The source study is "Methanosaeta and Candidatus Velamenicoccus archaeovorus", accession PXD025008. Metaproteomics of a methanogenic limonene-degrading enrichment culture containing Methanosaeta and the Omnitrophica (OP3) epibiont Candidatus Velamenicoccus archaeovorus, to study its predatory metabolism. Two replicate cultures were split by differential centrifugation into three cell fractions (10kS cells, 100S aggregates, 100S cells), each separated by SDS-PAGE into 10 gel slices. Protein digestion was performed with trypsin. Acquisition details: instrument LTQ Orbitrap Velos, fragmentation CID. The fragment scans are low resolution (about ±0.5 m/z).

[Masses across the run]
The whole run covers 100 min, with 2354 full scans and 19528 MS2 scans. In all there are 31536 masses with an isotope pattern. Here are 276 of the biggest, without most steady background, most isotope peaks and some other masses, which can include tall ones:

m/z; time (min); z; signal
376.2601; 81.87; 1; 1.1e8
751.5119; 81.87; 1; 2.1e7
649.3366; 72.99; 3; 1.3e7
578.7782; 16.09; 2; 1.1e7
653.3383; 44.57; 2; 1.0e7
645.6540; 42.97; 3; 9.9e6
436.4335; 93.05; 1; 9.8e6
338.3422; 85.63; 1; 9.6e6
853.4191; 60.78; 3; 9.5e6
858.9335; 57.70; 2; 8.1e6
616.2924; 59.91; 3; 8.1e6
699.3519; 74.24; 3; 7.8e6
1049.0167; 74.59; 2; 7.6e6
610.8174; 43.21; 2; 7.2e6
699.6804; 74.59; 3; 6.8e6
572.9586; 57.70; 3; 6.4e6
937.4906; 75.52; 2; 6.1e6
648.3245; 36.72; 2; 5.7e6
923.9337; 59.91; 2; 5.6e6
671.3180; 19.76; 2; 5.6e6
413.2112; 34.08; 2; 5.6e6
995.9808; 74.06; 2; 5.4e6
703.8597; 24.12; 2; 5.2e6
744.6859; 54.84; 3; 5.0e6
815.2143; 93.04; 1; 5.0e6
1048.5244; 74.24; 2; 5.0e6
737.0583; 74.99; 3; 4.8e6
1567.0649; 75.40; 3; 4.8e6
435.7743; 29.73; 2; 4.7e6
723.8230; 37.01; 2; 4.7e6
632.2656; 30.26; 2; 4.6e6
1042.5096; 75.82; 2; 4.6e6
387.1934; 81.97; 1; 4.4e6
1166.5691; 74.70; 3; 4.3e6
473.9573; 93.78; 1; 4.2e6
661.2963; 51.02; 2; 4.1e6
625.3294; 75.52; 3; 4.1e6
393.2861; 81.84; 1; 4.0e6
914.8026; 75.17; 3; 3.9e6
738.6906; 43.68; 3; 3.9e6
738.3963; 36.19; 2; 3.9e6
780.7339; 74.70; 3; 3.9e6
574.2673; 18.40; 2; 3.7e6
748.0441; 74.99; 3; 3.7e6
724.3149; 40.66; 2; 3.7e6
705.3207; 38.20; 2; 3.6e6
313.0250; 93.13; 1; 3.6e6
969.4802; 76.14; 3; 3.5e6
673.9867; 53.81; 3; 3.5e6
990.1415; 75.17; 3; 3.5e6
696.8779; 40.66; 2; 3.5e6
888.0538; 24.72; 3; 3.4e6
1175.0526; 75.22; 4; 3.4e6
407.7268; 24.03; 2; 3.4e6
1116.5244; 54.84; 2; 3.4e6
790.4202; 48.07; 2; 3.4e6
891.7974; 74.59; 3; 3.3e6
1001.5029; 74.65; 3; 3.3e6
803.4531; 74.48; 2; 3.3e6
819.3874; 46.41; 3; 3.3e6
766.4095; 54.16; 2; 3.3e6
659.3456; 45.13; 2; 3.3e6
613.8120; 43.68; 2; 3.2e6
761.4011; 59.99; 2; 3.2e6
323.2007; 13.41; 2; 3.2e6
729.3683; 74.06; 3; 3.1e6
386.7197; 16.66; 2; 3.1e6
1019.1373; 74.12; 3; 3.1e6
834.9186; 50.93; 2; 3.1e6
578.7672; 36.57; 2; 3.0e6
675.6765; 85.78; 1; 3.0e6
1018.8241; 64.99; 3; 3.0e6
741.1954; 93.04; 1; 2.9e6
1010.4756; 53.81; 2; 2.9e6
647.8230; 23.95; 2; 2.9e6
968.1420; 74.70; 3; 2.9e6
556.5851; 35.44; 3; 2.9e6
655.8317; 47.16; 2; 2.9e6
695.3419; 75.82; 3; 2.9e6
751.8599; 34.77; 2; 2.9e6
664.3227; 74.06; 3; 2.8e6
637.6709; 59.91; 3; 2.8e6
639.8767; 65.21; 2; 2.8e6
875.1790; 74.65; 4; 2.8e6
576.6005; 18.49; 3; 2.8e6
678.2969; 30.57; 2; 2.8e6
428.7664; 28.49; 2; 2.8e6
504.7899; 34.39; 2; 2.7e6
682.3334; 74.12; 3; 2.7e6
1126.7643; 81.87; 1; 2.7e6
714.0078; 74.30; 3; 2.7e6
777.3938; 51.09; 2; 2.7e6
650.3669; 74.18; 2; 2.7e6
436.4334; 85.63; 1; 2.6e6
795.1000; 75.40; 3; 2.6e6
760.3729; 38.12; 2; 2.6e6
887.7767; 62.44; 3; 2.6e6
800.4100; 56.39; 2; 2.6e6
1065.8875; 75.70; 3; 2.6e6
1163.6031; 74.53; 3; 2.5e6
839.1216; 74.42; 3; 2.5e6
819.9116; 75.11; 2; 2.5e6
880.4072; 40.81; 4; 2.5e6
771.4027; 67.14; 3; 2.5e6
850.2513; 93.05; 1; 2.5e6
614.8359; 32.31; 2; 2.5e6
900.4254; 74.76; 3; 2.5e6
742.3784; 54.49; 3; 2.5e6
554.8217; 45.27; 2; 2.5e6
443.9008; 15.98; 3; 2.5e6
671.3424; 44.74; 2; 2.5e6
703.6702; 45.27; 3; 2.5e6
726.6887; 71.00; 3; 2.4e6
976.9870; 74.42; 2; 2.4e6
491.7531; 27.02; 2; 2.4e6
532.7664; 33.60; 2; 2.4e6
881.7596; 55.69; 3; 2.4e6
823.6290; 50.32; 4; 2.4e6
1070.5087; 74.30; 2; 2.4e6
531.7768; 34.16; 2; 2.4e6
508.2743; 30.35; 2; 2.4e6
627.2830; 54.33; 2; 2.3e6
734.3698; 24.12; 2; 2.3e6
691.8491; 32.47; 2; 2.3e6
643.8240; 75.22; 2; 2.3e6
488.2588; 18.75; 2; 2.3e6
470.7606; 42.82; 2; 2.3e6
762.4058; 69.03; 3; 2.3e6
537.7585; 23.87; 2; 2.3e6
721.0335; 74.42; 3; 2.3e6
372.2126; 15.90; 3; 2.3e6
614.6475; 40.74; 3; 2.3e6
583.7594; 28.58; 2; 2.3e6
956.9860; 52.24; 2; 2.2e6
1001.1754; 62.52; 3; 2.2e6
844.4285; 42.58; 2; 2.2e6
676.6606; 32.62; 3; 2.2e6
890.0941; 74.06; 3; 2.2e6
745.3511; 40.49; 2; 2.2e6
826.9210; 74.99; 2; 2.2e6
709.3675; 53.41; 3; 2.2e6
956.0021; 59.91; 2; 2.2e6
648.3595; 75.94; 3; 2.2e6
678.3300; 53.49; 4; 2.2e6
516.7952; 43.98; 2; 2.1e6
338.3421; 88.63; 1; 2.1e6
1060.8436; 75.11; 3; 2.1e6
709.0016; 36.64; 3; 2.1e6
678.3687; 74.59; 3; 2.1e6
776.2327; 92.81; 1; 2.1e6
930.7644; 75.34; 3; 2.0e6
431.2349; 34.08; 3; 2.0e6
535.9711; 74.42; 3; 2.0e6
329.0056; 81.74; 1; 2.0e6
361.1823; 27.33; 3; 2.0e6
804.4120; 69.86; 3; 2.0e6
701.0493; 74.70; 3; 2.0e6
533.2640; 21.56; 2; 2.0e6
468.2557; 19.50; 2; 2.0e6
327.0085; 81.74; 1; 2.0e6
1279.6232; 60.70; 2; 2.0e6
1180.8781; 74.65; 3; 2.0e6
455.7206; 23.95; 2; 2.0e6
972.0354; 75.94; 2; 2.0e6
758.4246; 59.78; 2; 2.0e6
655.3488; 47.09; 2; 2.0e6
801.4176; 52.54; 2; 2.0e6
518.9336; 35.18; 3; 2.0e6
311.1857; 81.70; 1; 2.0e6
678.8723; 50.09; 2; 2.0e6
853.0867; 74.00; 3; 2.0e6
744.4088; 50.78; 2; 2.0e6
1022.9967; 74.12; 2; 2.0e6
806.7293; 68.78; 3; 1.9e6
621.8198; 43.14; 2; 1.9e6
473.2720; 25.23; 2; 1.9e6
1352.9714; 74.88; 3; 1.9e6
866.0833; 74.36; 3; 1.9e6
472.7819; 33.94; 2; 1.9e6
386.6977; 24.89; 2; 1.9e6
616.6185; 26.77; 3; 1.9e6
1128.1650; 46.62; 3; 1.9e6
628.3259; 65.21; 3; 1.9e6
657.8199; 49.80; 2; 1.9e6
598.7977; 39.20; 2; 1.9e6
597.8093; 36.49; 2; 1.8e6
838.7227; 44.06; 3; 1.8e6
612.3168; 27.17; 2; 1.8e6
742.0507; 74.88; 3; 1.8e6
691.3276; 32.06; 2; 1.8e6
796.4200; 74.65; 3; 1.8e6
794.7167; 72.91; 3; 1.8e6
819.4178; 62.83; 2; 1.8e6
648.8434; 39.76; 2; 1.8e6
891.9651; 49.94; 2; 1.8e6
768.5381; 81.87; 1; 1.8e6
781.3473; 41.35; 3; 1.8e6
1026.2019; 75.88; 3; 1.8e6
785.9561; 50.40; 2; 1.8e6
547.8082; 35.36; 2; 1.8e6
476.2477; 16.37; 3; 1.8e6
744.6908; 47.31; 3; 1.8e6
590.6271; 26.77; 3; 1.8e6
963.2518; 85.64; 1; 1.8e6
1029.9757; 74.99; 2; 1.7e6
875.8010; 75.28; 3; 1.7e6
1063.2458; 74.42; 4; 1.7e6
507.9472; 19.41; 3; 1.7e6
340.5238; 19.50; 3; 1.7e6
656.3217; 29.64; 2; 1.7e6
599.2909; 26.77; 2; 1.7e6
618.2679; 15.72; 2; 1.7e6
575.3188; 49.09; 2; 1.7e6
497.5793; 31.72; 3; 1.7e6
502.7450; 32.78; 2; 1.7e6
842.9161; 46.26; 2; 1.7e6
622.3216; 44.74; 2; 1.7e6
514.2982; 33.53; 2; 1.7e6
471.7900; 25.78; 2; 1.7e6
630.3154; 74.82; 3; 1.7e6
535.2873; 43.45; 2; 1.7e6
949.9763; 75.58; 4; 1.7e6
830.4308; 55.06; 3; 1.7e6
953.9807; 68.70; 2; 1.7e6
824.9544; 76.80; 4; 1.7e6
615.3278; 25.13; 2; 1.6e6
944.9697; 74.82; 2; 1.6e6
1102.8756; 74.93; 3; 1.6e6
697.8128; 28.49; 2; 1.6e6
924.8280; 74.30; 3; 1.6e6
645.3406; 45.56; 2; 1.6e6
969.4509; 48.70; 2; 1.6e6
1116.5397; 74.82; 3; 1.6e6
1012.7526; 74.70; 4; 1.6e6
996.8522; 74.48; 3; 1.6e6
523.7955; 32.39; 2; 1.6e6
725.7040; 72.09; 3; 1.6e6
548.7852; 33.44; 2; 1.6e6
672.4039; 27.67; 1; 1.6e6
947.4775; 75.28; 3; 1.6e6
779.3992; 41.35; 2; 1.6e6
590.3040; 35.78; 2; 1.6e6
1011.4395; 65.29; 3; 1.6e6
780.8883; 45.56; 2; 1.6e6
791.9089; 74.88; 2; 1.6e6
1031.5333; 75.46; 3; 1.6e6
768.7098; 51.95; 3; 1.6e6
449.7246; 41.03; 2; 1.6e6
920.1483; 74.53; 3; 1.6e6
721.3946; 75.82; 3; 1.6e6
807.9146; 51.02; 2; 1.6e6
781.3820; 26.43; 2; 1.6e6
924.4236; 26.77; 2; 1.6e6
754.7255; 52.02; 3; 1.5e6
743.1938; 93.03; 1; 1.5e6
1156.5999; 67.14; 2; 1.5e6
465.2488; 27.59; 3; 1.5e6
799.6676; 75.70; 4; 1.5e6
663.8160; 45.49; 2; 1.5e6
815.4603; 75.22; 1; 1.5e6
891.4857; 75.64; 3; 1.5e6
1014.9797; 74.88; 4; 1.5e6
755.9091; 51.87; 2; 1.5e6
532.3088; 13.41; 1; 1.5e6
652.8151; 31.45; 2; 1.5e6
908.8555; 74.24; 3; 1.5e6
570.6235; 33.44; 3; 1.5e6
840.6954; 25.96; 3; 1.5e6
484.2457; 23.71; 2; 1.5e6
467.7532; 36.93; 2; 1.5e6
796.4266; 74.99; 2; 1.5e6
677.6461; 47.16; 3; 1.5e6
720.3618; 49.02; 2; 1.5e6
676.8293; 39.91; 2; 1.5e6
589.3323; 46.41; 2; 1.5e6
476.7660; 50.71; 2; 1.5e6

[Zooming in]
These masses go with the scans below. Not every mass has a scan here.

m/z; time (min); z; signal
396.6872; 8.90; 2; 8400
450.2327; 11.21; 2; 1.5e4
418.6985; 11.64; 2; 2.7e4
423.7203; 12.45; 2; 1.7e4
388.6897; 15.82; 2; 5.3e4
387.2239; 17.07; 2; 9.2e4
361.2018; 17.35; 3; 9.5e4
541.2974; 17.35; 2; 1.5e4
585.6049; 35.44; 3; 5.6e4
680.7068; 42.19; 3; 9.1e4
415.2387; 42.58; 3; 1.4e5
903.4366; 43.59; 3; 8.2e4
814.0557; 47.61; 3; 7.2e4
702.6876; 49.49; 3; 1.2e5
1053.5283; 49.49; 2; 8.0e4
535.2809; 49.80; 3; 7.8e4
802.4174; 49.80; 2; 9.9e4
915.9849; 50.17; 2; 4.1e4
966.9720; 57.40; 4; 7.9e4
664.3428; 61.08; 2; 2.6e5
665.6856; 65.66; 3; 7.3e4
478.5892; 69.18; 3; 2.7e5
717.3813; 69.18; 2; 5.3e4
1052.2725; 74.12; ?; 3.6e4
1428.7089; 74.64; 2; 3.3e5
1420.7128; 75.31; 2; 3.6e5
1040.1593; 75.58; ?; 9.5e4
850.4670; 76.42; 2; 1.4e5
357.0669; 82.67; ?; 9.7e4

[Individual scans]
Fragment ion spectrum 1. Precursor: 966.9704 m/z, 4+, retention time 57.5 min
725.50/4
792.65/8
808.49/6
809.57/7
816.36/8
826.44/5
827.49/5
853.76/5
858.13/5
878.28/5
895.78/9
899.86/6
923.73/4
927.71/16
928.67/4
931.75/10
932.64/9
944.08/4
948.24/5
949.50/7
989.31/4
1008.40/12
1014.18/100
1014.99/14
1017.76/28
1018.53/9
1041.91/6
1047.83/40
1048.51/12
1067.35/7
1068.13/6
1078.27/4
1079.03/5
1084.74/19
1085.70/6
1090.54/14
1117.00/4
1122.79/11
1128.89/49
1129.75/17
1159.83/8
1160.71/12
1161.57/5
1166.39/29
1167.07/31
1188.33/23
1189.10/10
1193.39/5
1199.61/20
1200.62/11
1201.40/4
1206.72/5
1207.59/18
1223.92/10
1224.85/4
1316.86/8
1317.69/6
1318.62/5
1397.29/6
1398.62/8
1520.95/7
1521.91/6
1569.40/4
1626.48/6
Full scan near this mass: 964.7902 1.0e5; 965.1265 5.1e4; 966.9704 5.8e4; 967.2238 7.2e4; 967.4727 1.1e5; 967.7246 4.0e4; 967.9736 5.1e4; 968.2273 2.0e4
Peak labels: 931.75 y17++; 1017.76 y19++; 1159.83 y22++; 1188.33 y23++; 1223.92 y24++; 1316.86 y26++; 1398.62 y27++; 1014.18 y29+++; 1047.83 y30+++; 1090.54 y31+++; 1128.89 y32+++; 1166.39 y33+++; 1199.61 y34+++; 725.50 b7; 826.44 b8; 808.49 b8-H2O
First choice: VGIVLDQTPFYGEAGGQVGDTGEIRNEGVHGYVSDTK (0.90)

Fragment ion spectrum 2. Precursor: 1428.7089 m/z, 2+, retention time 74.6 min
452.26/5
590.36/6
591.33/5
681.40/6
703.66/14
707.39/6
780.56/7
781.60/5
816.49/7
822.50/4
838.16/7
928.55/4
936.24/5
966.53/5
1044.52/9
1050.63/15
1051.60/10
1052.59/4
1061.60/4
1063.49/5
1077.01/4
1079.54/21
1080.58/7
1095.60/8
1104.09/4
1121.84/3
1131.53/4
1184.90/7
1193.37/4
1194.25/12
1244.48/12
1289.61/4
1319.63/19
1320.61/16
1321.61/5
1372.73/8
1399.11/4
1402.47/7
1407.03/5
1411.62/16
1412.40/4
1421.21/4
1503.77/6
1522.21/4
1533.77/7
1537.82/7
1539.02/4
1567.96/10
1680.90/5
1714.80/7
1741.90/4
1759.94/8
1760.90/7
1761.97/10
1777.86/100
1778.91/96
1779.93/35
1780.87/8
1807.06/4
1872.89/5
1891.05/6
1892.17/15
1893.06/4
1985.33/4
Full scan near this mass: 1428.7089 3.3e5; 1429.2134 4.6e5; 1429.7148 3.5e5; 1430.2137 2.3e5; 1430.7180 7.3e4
Peak labels: 590.36 y5; 703.66 y6; 816.49 y7; 1050.63 y9; 1121.84 y10; 1319.63 y12; 1567.96 y14; 1680.90 y15; 1777.86 y16; 1891.05 y17; 1194.25 y21++; 780.56 b6; 966.53 b8; 1079.54 b9; 1289.61 b11; 1537.82 b13; 1807.06 b16; 1759.94 y16-H2O; 1872.89 y17-H2O; 452.26 b4-H2O; 1061.60 b9-H2O; 1080.58 b9 13C; 1320.61 y12 13C; 1778.91 y16 13C
First choice: IQEVYFGELPLM[Oxidation]TPTASFIINGDER (0.99)

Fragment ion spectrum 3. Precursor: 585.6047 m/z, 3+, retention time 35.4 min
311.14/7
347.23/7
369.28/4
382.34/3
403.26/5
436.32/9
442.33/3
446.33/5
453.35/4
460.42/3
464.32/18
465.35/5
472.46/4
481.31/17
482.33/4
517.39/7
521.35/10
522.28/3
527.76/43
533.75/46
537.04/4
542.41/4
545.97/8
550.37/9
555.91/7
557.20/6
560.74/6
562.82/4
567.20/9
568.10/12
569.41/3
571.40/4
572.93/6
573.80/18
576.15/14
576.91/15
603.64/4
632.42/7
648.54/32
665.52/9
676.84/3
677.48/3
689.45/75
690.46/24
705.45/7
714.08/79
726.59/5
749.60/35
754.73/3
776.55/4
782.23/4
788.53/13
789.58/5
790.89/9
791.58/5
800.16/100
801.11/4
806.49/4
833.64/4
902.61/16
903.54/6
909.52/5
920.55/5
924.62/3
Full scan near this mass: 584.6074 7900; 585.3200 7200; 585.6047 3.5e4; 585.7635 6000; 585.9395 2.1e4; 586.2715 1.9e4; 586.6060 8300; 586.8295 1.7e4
Peak labels: 403.26 y3; 550.37 y4; 665.52 y5; 909.52 y7; 648.54 y10++; 714.08 y11++; 749.60 y12++; 800.16 y13++; 460.42 b5; 481.31 b9++; 442.33 b5-H2O; 571.40 b6-H2O; 533.75 y8++ or y13+++; 790.89 b14++ or y13-H2O++
First choice: GVTAMETRDEDFVER (0.99)

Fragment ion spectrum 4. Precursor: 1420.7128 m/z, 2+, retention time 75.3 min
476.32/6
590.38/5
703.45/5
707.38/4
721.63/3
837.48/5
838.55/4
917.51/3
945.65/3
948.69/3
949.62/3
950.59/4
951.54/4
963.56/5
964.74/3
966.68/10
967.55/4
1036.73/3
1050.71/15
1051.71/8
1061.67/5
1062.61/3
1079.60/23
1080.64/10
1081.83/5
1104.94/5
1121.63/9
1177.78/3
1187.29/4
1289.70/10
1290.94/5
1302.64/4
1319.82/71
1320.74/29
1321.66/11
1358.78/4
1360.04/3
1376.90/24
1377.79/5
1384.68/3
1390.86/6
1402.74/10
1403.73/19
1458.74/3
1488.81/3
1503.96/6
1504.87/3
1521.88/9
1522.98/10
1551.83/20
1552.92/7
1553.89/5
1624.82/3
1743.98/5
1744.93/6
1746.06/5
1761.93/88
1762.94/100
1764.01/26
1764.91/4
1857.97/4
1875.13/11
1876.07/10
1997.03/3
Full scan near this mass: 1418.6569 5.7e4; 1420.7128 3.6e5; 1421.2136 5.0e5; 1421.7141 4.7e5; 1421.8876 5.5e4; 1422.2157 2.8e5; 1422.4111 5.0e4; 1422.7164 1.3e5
Relative to scan 2, this peptide measures about 15.99 Da lighter. Recurring here: that scan's b8, b9, b11, y5, y6, y9, y10 and y12. Moved by the same mass: scan 2's b13 to 1521.88, y14 to 1551.83, y16 to 1761.93, y17 to 1875.13.
Peak labels: 476.32 y4; 590.38 y5; 703.45 y6; 963.56 y8; 1050.71 y9; 1121.63 y10; 1319.82 y12; 1551.83 y14; 1761.93 y16; 1875.13 y17; 837.48 b7; 966.68 b8; 1079.60 b9; 1289.70 b11; 1521.88 b13; 945.65 y8-H2O; 1302.64 y12-NH3; 1743.98 y16-H2O; 1744.93 y16-NH3; 1857.97 y17-NH3; 948.69 b8-H2O; 949.62 b8-NH3; 1061.67 b9-H2O; 1503.96 b13-H2O; 1997.03 a18; 1402.74 b12-H2O or y13-H2O; 1403.73 y13-NH3 or b12-NH3; 964.74 y8 13C; 967.55 b8 13C; 1051.71 y9 13C; 1080.64 b9 13C; 1320.74 y12 13C; 1522.98 b13 13C; 1552.92 y14 13C; 1746.06 y16-NH3 13C; 1762.94 y16 13C; 1876.07 y17 13C
First choice: IQEVYFGELPLMTPTASFIINGDER (0.99)

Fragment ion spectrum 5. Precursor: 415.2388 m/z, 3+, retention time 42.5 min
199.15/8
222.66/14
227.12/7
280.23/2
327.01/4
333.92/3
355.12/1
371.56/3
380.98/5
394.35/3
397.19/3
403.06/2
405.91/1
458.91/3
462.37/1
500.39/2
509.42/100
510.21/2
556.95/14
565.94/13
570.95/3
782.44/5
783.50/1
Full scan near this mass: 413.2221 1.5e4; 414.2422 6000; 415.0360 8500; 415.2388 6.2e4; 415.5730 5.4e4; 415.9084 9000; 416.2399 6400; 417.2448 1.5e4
Peak labels: 222.66 y3++; 280.23 y4++; 394.35 y6++; 458.91 y7++; 509.42 y8++; 565.94 y9++; 227.12 b2; 500.39 y8-H2O++; 556.95 y9-H2O++; 782.44 b7-H2O; 199.15 a2; 783.50 b7-H2O 13C
First choice: ILTELDDLRR (0.99)

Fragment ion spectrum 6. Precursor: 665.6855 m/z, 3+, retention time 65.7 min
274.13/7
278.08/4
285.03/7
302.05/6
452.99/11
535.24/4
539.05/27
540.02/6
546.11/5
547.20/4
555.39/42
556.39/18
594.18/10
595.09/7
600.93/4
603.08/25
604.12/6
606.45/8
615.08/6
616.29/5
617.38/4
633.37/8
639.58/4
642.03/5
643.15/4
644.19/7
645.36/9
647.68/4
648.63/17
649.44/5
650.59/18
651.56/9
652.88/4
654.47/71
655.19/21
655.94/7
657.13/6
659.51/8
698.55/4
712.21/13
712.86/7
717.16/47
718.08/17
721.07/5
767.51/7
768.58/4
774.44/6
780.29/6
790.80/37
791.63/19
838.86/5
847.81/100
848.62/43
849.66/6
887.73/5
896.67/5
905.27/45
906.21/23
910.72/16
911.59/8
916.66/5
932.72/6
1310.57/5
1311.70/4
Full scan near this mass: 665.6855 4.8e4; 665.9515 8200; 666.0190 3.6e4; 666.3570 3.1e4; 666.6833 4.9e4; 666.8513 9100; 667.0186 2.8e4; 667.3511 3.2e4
Peak labels: 555.39 y5; 767.51 y7; 452.99 y8++; 539.05 y10++; 603.08 y11++; 659.51 y12++; 717.16 y13++; 790.80 y14++; 847.81 y15++; 905.27 y16++; 302.05 b2; 721.07 b12++; 910.72 b16++; 655.19 b11-H2O++; 594.18 y11-H2O++ or y11-NH3++; 650.59 y12-H2O++ or y6-H2O; 712.21 b12-H2O++ or b12-NH3++; 556.39 y5 13C; 768.58 y7 13C
First choice: WDNFDLQTAHVIPALVR (0.99)

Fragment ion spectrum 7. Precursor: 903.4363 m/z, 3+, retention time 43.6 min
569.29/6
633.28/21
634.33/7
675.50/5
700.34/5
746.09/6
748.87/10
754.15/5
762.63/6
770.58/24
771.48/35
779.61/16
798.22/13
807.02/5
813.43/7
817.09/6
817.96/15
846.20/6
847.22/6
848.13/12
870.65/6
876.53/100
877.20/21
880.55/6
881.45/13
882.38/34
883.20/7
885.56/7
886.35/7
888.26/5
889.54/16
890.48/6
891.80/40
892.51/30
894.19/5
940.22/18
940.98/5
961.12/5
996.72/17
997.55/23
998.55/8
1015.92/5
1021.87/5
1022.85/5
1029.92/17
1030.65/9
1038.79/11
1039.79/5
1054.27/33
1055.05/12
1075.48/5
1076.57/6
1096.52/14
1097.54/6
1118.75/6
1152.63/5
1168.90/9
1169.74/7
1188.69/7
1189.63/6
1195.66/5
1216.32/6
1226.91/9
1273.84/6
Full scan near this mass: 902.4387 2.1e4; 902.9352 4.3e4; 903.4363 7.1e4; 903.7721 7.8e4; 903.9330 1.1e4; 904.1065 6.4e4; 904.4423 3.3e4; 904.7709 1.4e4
Peak labels: nothing assigned
First choice: no peptide assigned

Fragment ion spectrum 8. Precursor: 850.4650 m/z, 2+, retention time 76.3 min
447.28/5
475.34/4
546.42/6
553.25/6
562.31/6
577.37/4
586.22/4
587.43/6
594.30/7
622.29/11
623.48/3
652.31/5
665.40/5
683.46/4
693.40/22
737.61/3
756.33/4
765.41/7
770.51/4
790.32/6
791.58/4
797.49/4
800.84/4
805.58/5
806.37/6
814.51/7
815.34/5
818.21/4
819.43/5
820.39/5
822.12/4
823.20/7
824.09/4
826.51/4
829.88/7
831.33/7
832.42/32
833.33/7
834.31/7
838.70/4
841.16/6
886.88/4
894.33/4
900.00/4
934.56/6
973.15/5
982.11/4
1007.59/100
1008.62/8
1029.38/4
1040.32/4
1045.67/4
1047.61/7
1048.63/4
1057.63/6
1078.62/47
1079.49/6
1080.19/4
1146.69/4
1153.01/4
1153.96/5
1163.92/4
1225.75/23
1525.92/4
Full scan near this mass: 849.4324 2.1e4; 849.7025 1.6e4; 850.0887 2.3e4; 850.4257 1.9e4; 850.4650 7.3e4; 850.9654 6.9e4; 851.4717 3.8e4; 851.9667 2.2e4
Peak labels: 683.46 y5; 797.49 y6; 1007.59 y8; 1078.62 y9; 1225.75 y10; 475.34 b4; 622.29 b5; 693.40 b6; 1525.92 b13; 447.28 a4; 594.30 a5; 623.48 b5 13C; 1008.62 y8 13C; 1079.49 y9 13C
First choice: VFDLFAPLNYFVVR (0.99)

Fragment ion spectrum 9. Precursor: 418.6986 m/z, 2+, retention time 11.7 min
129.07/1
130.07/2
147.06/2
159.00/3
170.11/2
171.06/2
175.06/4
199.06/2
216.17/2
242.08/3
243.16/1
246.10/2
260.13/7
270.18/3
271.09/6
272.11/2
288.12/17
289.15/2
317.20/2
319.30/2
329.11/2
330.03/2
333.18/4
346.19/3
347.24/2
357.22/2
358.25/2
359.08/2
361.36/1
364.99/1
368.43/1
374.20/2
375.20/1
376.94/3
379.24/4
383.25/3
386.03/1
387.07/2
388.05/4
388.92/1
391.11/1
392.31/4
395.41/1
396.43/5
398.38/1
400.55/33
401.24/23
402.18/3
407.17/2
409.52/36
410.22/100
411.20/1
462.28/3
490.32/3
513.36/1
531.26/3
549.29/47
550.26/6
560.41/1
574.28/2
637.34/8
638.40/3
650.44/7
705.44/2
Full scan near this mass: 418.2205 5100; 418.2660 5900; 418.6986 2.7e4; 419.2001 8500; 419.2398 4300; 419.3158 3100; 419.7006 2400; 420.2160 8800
Peak labels: 175.06 y1; 246.10 y2; 333.18 y3; 462.28 y4; 549.29 y5; 650.44 y6; 288.12 b2; 531.26 y5-H2O; 270.18 b2-H2O; 260.13 a2; 409.52 prec-H2O++; 550.26 y5 13C
First choice: WTSESAR (0.99)

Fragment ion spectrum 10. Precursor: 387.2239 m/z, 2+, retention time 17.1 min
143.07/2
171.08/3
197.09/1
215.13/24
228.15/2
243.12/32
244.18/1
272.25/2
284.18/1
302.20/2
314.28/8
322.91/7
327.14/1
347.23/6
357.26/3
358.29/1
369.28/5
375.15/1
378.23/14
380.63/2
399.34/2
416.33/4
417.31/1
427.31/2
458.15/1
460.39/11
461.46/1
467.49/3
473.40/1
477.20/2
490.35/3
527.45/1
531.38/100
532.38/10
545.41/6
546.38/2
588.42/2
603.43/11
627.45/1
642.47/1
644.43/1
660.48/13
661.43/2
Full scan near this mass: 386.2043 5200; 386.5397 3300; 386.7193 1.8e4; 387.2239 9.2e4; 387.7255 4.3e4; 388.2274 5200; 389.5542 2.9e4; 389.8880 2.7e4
Peak labels: 347.23 y3; 460.39 y4; 531.38 y5; 660.48 y6; 243.12 b2; 314.28 b3; 215.13 a2; 378.23 prec-H2O++; 461.46 y4 13C; 532.38 y5 13C; 661.43 y6 13C
First choice: LEAIAEK (0.95)

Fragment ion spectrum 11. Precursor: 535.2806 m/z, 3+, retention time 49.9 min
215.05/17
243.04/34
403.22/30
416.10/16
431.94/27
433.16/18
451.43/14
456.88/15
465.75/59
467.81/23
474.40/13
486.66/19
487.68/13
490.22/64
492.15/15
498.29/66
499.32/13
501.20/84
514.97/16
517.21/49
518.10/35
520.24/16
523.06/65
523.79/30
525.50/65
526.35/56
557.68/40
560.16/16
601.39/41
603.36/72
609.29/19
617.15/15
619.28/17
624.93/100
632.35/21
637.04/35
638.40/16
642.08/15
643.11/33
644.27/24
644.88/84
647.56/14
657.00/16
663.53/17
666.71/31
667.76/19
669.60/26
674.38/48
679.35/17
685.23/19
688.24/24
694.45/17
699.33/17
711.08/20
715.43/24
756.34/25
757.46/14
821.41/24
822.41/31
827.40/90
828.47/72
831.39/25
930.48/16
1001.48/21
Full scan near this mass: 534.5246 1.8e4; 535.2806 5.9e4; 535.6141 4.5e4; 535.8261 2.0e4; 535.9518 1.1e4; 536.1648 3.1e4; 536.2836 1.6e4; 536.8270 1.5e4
Peak labels: 403.22 y3; 490.22 y4; 603.36 y5; 674.38 y6; 451.43 y8++; 486.66 y9++; 694.45 y13++; 632.35 b6; 831.39 b8; 416.10 b8++; 930.48 b9; 465.75 b9++; 1001.48 b10; 501.20 b10++; 557.68 b11++; 601.39 b12++; 715.43 b14++; 456.88 b9-H2O++; 657.00 b13-H2O++
First choice: TDSTQVAQVALSEVR (0.99)

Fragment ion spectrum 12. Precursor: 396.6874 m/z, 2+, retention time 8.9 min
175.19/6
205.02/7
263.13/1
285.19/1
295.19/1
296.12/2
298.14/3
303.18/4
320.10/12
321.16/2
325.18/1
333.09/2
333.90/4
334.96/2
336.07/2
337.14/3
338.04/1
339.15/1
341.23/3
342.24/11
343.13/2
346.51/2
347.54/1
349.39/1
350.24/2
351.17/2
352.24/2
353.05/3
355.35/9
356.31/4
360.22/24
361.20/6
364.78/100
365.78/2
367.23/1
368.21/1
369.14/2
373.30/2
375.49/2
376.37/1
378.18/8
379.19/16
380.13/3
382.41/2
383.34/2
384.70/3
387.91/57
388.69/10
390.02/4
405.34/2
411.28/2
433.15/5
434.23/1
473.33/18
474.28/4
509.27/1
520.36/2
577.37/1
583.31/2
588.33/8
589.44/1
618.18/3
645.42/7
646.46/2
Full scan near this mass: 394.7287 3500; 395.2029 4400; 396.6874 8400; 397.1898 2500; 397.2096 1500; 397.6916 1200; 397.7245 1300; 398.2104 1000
Peak labels: 175.19 y1; 303.18 y2; 360.22 y3; 473.33 y4; 588.33 y5; 645.42 y6; 205.02 b2; 320.10 b3; 433.15 b4; 342.24 y3-H2O; 387.91 prec-H2O++; 361.20 y3 13C; 434.23 b4 13C; 474.28 y4 13C; 589.44 y5 13C; 646.46 y6 13C
First choice: M[Oxidation]GDLGQR (0.99)

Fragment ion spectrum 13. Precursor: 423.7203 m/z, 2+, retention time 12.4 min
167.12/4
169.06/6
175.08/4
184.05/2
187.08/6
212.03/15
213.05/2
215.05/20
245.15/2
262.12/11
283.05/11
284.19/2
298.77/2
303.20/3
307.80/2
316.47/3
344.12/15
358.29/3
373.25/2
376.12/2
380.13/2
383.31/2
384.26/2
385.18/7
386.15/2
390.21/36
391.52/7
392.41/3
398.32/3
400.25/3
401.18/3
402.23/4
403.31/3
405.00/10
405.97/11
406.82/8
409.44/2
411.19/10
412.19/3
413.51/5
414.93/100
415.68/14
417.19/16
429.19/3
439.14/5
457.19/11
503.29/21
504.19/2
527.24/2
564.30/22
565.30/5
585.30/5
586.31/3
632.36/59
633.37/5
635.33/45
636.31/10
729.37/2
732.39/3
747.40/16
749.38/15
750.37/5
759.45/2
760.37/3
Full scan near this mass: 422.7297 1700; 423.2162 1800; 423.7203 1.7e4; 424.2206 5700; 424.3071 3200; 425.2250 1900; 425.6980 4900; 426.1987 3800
Peak labels: 175.08 y1; 262.12 y2; 390.21 y3; 503.29 y4; 632.36 y5; 747.40 y6; 215.05 b2; 344.12 b3; 457.19 b4; 585.30 b5; 729.37 y6-H2O; 439.14 b4-H2O; 187.08 a2; 429.19 a4; 414.93 prec-H2O++; 415.68 prec-NH3++; 504.19 y4 13C; 633.37 y5 13C
First choice: VDEIQSR (0.99)

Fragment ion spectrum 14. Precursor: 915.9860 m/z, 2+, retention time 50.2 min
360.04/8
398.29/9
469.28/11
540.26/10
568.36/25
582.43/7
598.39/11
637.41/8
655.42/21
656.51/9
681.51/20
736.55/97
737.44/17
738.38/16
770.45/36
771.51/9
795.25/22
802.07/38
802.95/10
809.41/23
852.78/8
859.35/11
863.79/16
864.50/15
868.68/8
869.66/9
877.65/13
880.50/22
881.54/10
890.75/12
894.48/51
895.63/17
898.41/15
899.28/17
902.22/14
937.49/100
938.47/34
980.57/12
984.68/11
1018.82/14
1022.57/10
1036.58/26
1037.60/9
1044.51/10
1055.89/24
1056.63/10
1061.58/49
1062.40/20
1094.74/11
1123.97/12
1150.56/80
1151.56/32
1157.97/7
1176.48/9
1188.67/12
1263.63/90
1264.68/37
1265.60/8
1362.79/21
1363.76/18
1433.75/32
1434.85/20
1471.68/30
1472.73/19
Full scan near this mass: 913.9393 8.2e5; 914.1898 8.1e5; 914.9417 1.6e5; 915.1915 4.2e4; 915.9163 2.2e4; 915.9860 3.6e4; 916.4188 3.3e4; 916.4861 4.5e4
Peak labels: 637.41 y5; 738.38 y6; 809.41 y7; 880.50 y8; 937.49 y9; 1036.58 y10; 1150.56 y11; 1263.63 y12; 1362.79 y13; 1433.75 y14; 398.29 b5; 469.28 b6; 568.36 b7; 681.51 b8; 894.48 b10; 1022.57 b12; 881.54 y8 13C; 895.63 b10 13C; 938.47 y9 13C; 1037.60 y10 13C; 1151.56 y11 13C; 1264.68 y12 13C; 1363.76 y13 13C; 1434.85 y14 13C
First choice: LAGGVAVINVGAATETEMK (0.99)

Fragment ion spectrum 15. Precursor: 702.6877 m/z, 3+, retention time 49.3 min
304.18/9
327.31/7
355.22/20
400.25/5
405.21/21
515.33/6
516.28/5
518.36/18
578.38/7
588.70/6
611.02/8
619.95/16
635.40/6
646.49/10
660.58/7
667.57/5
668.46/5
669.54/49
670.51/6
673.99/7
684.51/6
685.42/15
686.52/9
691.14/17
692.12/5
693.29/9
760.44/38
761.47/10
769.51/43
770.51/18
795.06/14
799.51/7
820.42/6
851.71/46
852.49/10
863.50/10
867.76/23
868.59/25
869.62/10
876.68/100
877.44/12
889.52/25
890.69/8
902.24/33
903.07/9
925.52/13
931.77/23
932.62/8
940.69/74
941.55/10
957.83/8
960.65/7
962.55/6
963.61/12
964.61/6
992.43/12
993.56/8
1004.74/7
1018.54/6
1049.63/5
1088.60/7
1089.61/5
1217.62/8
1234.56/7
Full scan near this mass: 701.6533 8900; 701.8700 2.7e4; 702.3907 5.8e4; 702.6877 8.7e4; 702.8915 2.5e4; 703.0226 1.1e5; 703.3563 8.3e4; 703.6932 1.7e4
Peak labels: 304.18 y2; 405.21 y3; 518.36 y4; 646.49 y5; 760.44 y7; 889.52 y8; 1018.54 y9; 619.95 y11++; 669.54 y12++; 876.68 y16++; 940.69 y18++; 355.22 b4; 769.51 b8; 868.59 b9; 925.52 b10; 1088.60 b11; 1217.62 b12; 673.99 b13++; 795.06 b16++; 851.71 b17++; 902.24 b18++; 685.42 y6-H2O; 611.02 y11-H2O++; 327.31 a4; 578.38 a7; 686.52 y6-H2O 13C; 761.47 y7 13C; 770.51 b8 13C; 869.62 b9 13C; 890.69 y8 13C; 1089.61 b11 13C
First choice: LIGAPPGYVGYEEGGQLTER (0.99)

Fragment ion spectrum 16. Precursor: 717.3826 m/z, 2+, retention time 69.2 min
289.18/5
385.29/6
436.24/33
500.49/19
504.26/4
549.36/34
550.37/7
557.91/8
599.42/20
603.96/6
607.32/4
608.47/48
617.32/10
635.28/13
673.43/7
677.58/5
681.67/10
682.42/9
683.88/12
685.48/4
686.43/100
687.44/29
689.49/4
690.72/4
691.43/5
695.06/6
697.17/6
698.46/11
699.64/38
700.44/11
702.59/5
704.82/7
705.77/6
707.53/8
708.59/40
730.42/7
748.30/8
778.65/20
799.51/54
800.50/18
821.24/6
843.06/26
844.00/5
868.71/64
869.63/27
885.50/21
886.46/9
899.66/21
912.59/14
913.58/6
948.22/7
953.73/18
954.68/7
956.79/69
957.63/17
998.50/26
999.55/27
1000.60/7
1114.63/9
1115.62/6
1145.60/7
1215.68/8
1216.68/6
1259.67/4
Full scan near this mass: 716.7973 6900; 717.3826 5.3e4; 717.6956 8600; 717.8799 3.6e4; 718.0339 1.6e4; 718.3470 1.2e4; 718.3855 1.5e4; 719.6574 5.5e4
Peak labels: 289.18 y2; 436.24 y3; 549.36 y4; 686.43 y5; 799.51 y6; 912.59 y7; 999.55 y8; 500.49 y8++; 1114.63 y9; 557.91 y9++; 1215.68 y10; 608.47 y10++; 635.28 b6; 748.30 b7; 885.50 b8; 998.50 b9; 1145.60 b10; 1259.67 b11; 599.42 y10-H2O++; 504.26 b5-H2O; 617.32 b6-H2O; 730.42 b7-H2O; 607.32 a6; 708.59 prec-H2O++; 550.37 y4 13C; 687.44 y5 13C; 800.50 y6 13C; 886.46 b8 13C; 913.58 y7 13C; 1000.60 y8 13C; 1115.62 y9 13C; 1216.68 y10 13C
First choice: AFTDSLIHIFNR (0.99)

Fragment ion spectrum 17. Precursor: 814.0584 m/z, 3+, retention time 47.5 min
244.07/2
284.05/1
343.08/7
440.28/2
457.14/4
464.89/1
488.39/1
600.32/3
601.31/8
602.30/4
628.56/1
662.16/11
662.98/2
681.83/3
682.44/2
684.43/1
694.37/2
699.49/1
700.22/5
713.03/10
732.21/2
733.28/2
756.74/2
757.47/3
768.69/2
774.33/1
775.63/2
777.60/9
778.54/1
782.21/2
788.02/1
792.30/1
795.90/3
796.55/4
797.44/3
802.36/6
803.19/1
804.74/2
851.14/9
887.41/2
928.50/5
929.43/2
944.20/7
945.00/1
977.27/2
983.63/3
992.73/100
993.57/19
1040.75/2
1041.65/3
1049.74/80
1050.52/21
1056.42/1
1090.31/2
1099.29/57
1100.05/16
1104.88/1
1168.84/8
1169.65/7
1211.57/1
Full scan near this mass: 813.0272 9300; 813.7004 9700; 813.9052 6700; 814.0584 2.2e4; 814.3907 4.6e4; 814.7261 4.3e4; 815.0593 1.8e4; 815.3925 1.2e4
Peak labels: 928.50 y8; 713.03 y13++; 777.60 y14++; 851.14 y15++; 944.20 y16++; 992.73 y17++; 662.16 y17+++; 1049.74 y18++; 700.22 y18+++; 1099.29 y19++; 733.28 y19+++; 244.07 b2; 343.08 b3; 457.14 b4; 983.63 y17-H2O++; 796.55 b14-H2O++; 929.43 y8 13C
First choice: NEVNPWFEGRGPEPVEDNVQK (0.99)

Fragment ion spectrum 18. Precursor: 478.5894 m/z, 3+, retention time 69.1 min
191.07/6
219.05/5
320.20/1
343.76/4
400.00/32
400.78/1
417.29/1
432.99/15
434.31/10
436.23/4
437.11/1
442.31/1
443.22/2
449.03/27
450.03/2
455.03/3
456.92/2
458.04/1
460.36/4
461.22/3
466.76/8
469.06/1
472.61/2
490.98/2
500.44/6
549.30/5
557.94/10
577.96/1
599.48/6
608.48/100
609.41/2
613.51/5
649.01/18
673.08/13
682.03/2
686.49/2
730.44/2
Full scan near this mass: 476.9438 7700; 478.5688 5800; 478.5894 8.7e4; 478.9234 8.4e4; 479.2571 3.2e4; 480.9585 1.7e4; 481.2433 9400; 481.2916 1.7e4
Same neutral mass as scan 16, in a different charge state and at about the same time. Recurring here: that scan's y3, y4, y9++ and y10++.
Peak labels: 436.23 y3; 549.30 y4; 343.76 y5++; 400.00 y6++; 557.94 y9++; 608.48 y10++; 455.03 y11+++; 219.05 b2; 599.48 y10-H2O++; 673.08 y11-H2O++; 434.31 b8-H2O++; 191.07 a2; 437.11 y3 13C
First choice: AFTDSLIHIFNR (0.99)

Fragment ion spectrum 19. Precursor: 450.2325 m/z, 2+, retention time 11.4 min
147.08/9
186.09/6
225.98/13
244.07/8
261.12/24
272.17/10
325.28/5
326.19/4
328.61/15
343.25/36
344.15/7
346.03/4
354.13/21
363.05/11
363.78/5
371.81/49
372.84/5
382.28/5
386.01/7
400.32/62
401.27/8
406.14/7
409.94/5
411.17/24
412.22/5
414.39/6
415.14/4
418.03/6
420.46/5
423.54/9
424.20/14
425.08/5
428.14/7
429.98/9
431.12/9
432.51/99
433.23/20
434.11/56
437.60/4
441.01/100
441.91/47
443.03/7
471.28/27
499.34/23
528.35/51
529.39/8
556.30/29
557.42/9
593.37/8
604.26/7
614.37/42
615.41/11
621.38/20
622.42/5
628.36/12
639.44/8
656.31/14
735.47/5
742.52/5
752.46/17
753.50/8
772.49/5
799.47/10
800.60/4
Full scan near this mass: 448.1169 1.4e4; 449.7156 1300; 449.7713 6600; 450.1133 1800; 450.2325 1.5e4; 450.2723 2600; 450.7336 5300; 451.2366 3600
Peak labels: 147.08 y1; 261.12 y2; 471.28 y4; 528.35 y5; 656.31 y6; 328.61 y6++; 225.98 b2-H2O; 354.13 b3-H2O; 411.17 b4-H2O; 441.01 prec-H2O++; 529.39 y5 13C
First choice: ENQGPLNK (0.99)

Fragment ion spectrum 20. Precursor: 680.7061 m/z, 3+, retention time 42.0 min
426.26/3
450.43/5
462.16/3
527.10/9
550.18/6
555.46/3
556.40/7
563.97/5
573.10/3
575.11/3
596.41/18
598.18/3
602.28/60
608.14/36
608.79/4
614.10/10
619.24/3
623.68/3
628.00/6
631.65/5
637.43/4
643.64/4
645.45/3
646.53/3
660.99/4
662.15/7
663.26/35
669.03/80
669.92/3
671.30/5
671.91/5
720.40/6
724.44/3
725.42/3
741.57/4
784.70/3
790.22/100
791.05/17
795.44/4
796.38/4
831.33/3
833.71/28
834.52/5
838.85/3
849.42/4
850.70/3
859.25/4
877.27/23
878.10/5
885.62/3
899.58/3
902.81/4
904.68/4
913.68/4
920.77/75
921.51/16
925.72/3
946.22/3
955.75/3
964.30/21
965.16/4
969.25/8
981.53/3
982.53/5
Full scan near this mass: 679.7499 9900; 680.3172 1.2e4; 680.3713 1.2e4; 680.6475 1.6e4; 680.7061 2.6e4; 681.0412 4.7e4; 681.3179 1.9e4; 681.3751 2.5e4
Peak labels: 899.58 y8; 790.22 y14++; 527.10 y14+++; 833.71 y15++; 877.27 y16++; 920.77 y17++; 614.10 y17+++; 964.30 y18++; 462.16 b5; 669.03 b13++
First choice: LSSSSPNLQNIPVKTELGR (0.99)

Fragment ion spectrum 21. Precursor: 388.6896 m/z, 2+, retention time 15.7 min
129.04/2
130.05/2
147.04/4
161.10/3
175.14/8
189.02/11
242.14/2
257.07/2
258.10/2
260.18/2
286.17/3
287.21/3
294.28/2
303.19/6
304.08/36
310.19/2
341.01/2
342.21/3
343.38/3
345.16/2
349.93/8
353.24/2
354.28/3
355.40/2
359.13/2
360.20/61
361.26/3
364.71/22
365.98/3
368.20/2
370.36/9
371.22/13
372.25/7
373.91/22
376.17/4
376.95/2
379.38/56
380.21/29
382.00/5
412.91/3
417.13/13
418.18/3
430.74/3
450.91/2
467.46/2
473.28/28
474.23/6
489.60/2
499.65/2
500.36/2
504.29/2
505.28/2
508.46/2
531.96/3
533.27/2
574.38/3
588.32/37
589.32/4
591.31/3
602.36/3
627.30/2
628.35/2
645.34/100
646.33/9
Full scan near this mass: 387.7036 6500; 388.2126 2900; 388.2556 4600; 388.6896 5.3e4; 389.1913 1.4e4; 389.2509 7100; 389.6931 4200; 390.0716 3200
Against scan 12, this peptide measures about 16.00 Da lighter. Shared peaks include that scan's y1, y2, y3, y4, y5 and y6. Shifted by that mass: scan 12's b2 to 189.02, b3 to 304.08, b4 to 417.13.
Peak labels: 175.14 y1; 303.19 y2; 360.20 y3; 473.28 y4; 588.32 y5; 645.34 y6; 189.02 b2; 304.08 b3; 417.13 b4; 474.23 b5; 602.36 b6; 342.21 y3-H2O; 161.10 a2; 379.38 prec-H2O++; 361.26 y3 13C; 418.18 b4 13C; 589.32 y5 13C; 646.33 y6 13C
First choice: MGDLGQR (0.99)

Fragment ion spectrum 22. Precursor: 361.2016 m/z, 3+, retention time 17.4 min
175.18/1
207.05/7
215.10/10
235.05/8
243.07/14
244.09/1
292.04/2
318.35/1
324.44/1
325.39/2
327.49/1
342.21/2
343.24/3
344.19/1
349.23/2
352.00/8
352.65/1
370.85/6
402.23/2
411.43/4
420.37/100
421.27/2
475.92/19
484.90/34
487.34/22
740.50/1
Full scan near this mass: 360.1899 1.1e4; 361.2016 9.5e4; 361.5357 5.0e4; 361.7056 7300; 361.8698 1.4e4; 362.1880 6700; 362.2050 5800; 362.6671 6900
Peak labels: 370.85 y6++; 420.37 y7++; 484.90 y8++; 243.07 b2; 475.92 y8-H2O++; 215.10 a2 or b4++
First choice: IEVSTNYKK (0.98)

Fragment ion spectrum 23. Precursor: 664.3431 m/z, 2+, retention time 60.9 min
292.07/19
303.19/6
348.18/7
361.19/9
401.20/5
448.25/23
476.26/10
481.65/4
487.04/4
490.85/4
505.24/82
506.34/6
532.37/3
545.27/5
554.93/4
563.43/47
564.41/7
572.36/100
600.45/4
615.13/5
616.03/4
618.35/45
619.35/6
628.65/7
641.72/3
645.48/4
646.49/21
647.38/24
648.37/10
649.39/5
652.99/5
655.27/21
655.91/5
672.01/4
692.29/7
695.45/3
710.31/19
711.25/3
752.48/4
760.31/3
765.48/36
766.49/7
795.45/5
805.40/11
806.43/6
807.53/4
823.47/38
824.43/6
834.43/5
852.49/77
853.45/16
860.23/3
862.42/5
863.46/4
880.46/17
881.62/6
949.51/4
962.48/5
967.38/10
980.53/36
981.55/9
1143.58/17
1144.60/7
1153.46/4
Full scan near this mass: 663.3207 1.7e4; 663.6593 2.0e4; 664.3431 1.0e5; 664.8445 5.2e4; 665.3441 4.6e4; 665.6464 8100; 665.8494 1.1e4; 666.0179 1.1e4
Peak labels: 361.19 y2; 448.25 y3; 505.24 y4; 618.35 y5; 765.48 y6; 852.49 y7; 980.53 y8; 490.85 y8++; 1143.58 y9; 572.36 y9++; 348.18 b3; 476.26 b4; 710.31 b6; 823.47 b7; 880.46 b8; 967.38 b9; 1153.46 b10; 834.43 y7-H2O; 962.48 y8-H2O; 545.27 b5-H2O; 692.29 b6-H2O; 805.40 b7-H2O; 862.42 b8-H2O; 949.51 b9-H2O; 795.45 a7; 563.43 b5 or y9-H2O++; 655.27 prec-H2O++; 506.34 y4 13C; 619.35 y5 13C; 711.25 b6 13C; 766.49 y6 13C; 824.43 b7 13C; 853.45 y7 13C; 881.62 b8 13C; 981.55 y8 13C; 1144.60 y9 13C
First choice: ALYQSFIGSWR (0.99)

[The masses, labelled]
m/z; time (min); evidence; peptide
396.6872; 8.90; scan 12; M[Oxidation]GDLGQR
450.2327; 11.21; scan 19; ENQGPLNK
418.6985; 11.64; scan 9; WTSESAR
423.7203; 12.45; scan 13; VDEIQSR
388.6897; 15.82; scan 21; MGDLGQR
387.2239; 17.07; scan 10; LEAIAEK
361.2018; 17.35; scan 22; IEVSTNYKK
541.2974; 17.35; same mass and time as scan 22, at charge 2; IEVSTNYKK
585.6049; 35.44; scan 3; GVTAMETRDEDFVER
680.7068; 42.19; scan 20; LSSSSPNLQNIPVKTELGR
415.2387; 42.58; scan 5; ILTELDDLRR
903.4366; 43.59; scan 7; no label
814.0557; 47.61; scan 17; NEVNPWFEGRGPEPVEDNVQK
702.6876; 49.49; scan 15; LIGAPPGYVGYEEGGQLTER
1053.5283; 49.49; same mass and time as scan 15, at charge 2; LIGAPPGYVGYEEGGQLTER
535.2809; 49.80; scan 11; TDSTQVAQVALSEVR
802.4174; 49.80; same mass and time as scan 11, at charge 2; TDSTQVAQVALSEVR
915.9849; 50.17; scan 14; LAGGVAVINVGAATETEMK
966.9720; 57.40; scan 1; VGIVLDQTPFYGEAGGQVGDTGEIRNEGVHGYVSDTK
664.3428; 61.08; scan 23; ALYQSFIGSWR
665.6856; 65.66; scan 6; WDNFDLQTAHVIPALVR
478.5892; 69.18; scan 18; AFTDSLIHIFNR
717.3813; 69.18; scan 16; AFTDSLIHIFNR
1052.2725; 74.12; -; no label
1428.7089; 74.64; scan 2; IQEVYFGELPLM[Oxidation]TPTASFIINGDER
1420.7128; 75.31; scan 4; IQEVYFGELPLMTPTASFIINGDER
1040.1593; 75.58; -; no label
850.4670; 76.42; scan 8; VFDLFAPLNYFVVR
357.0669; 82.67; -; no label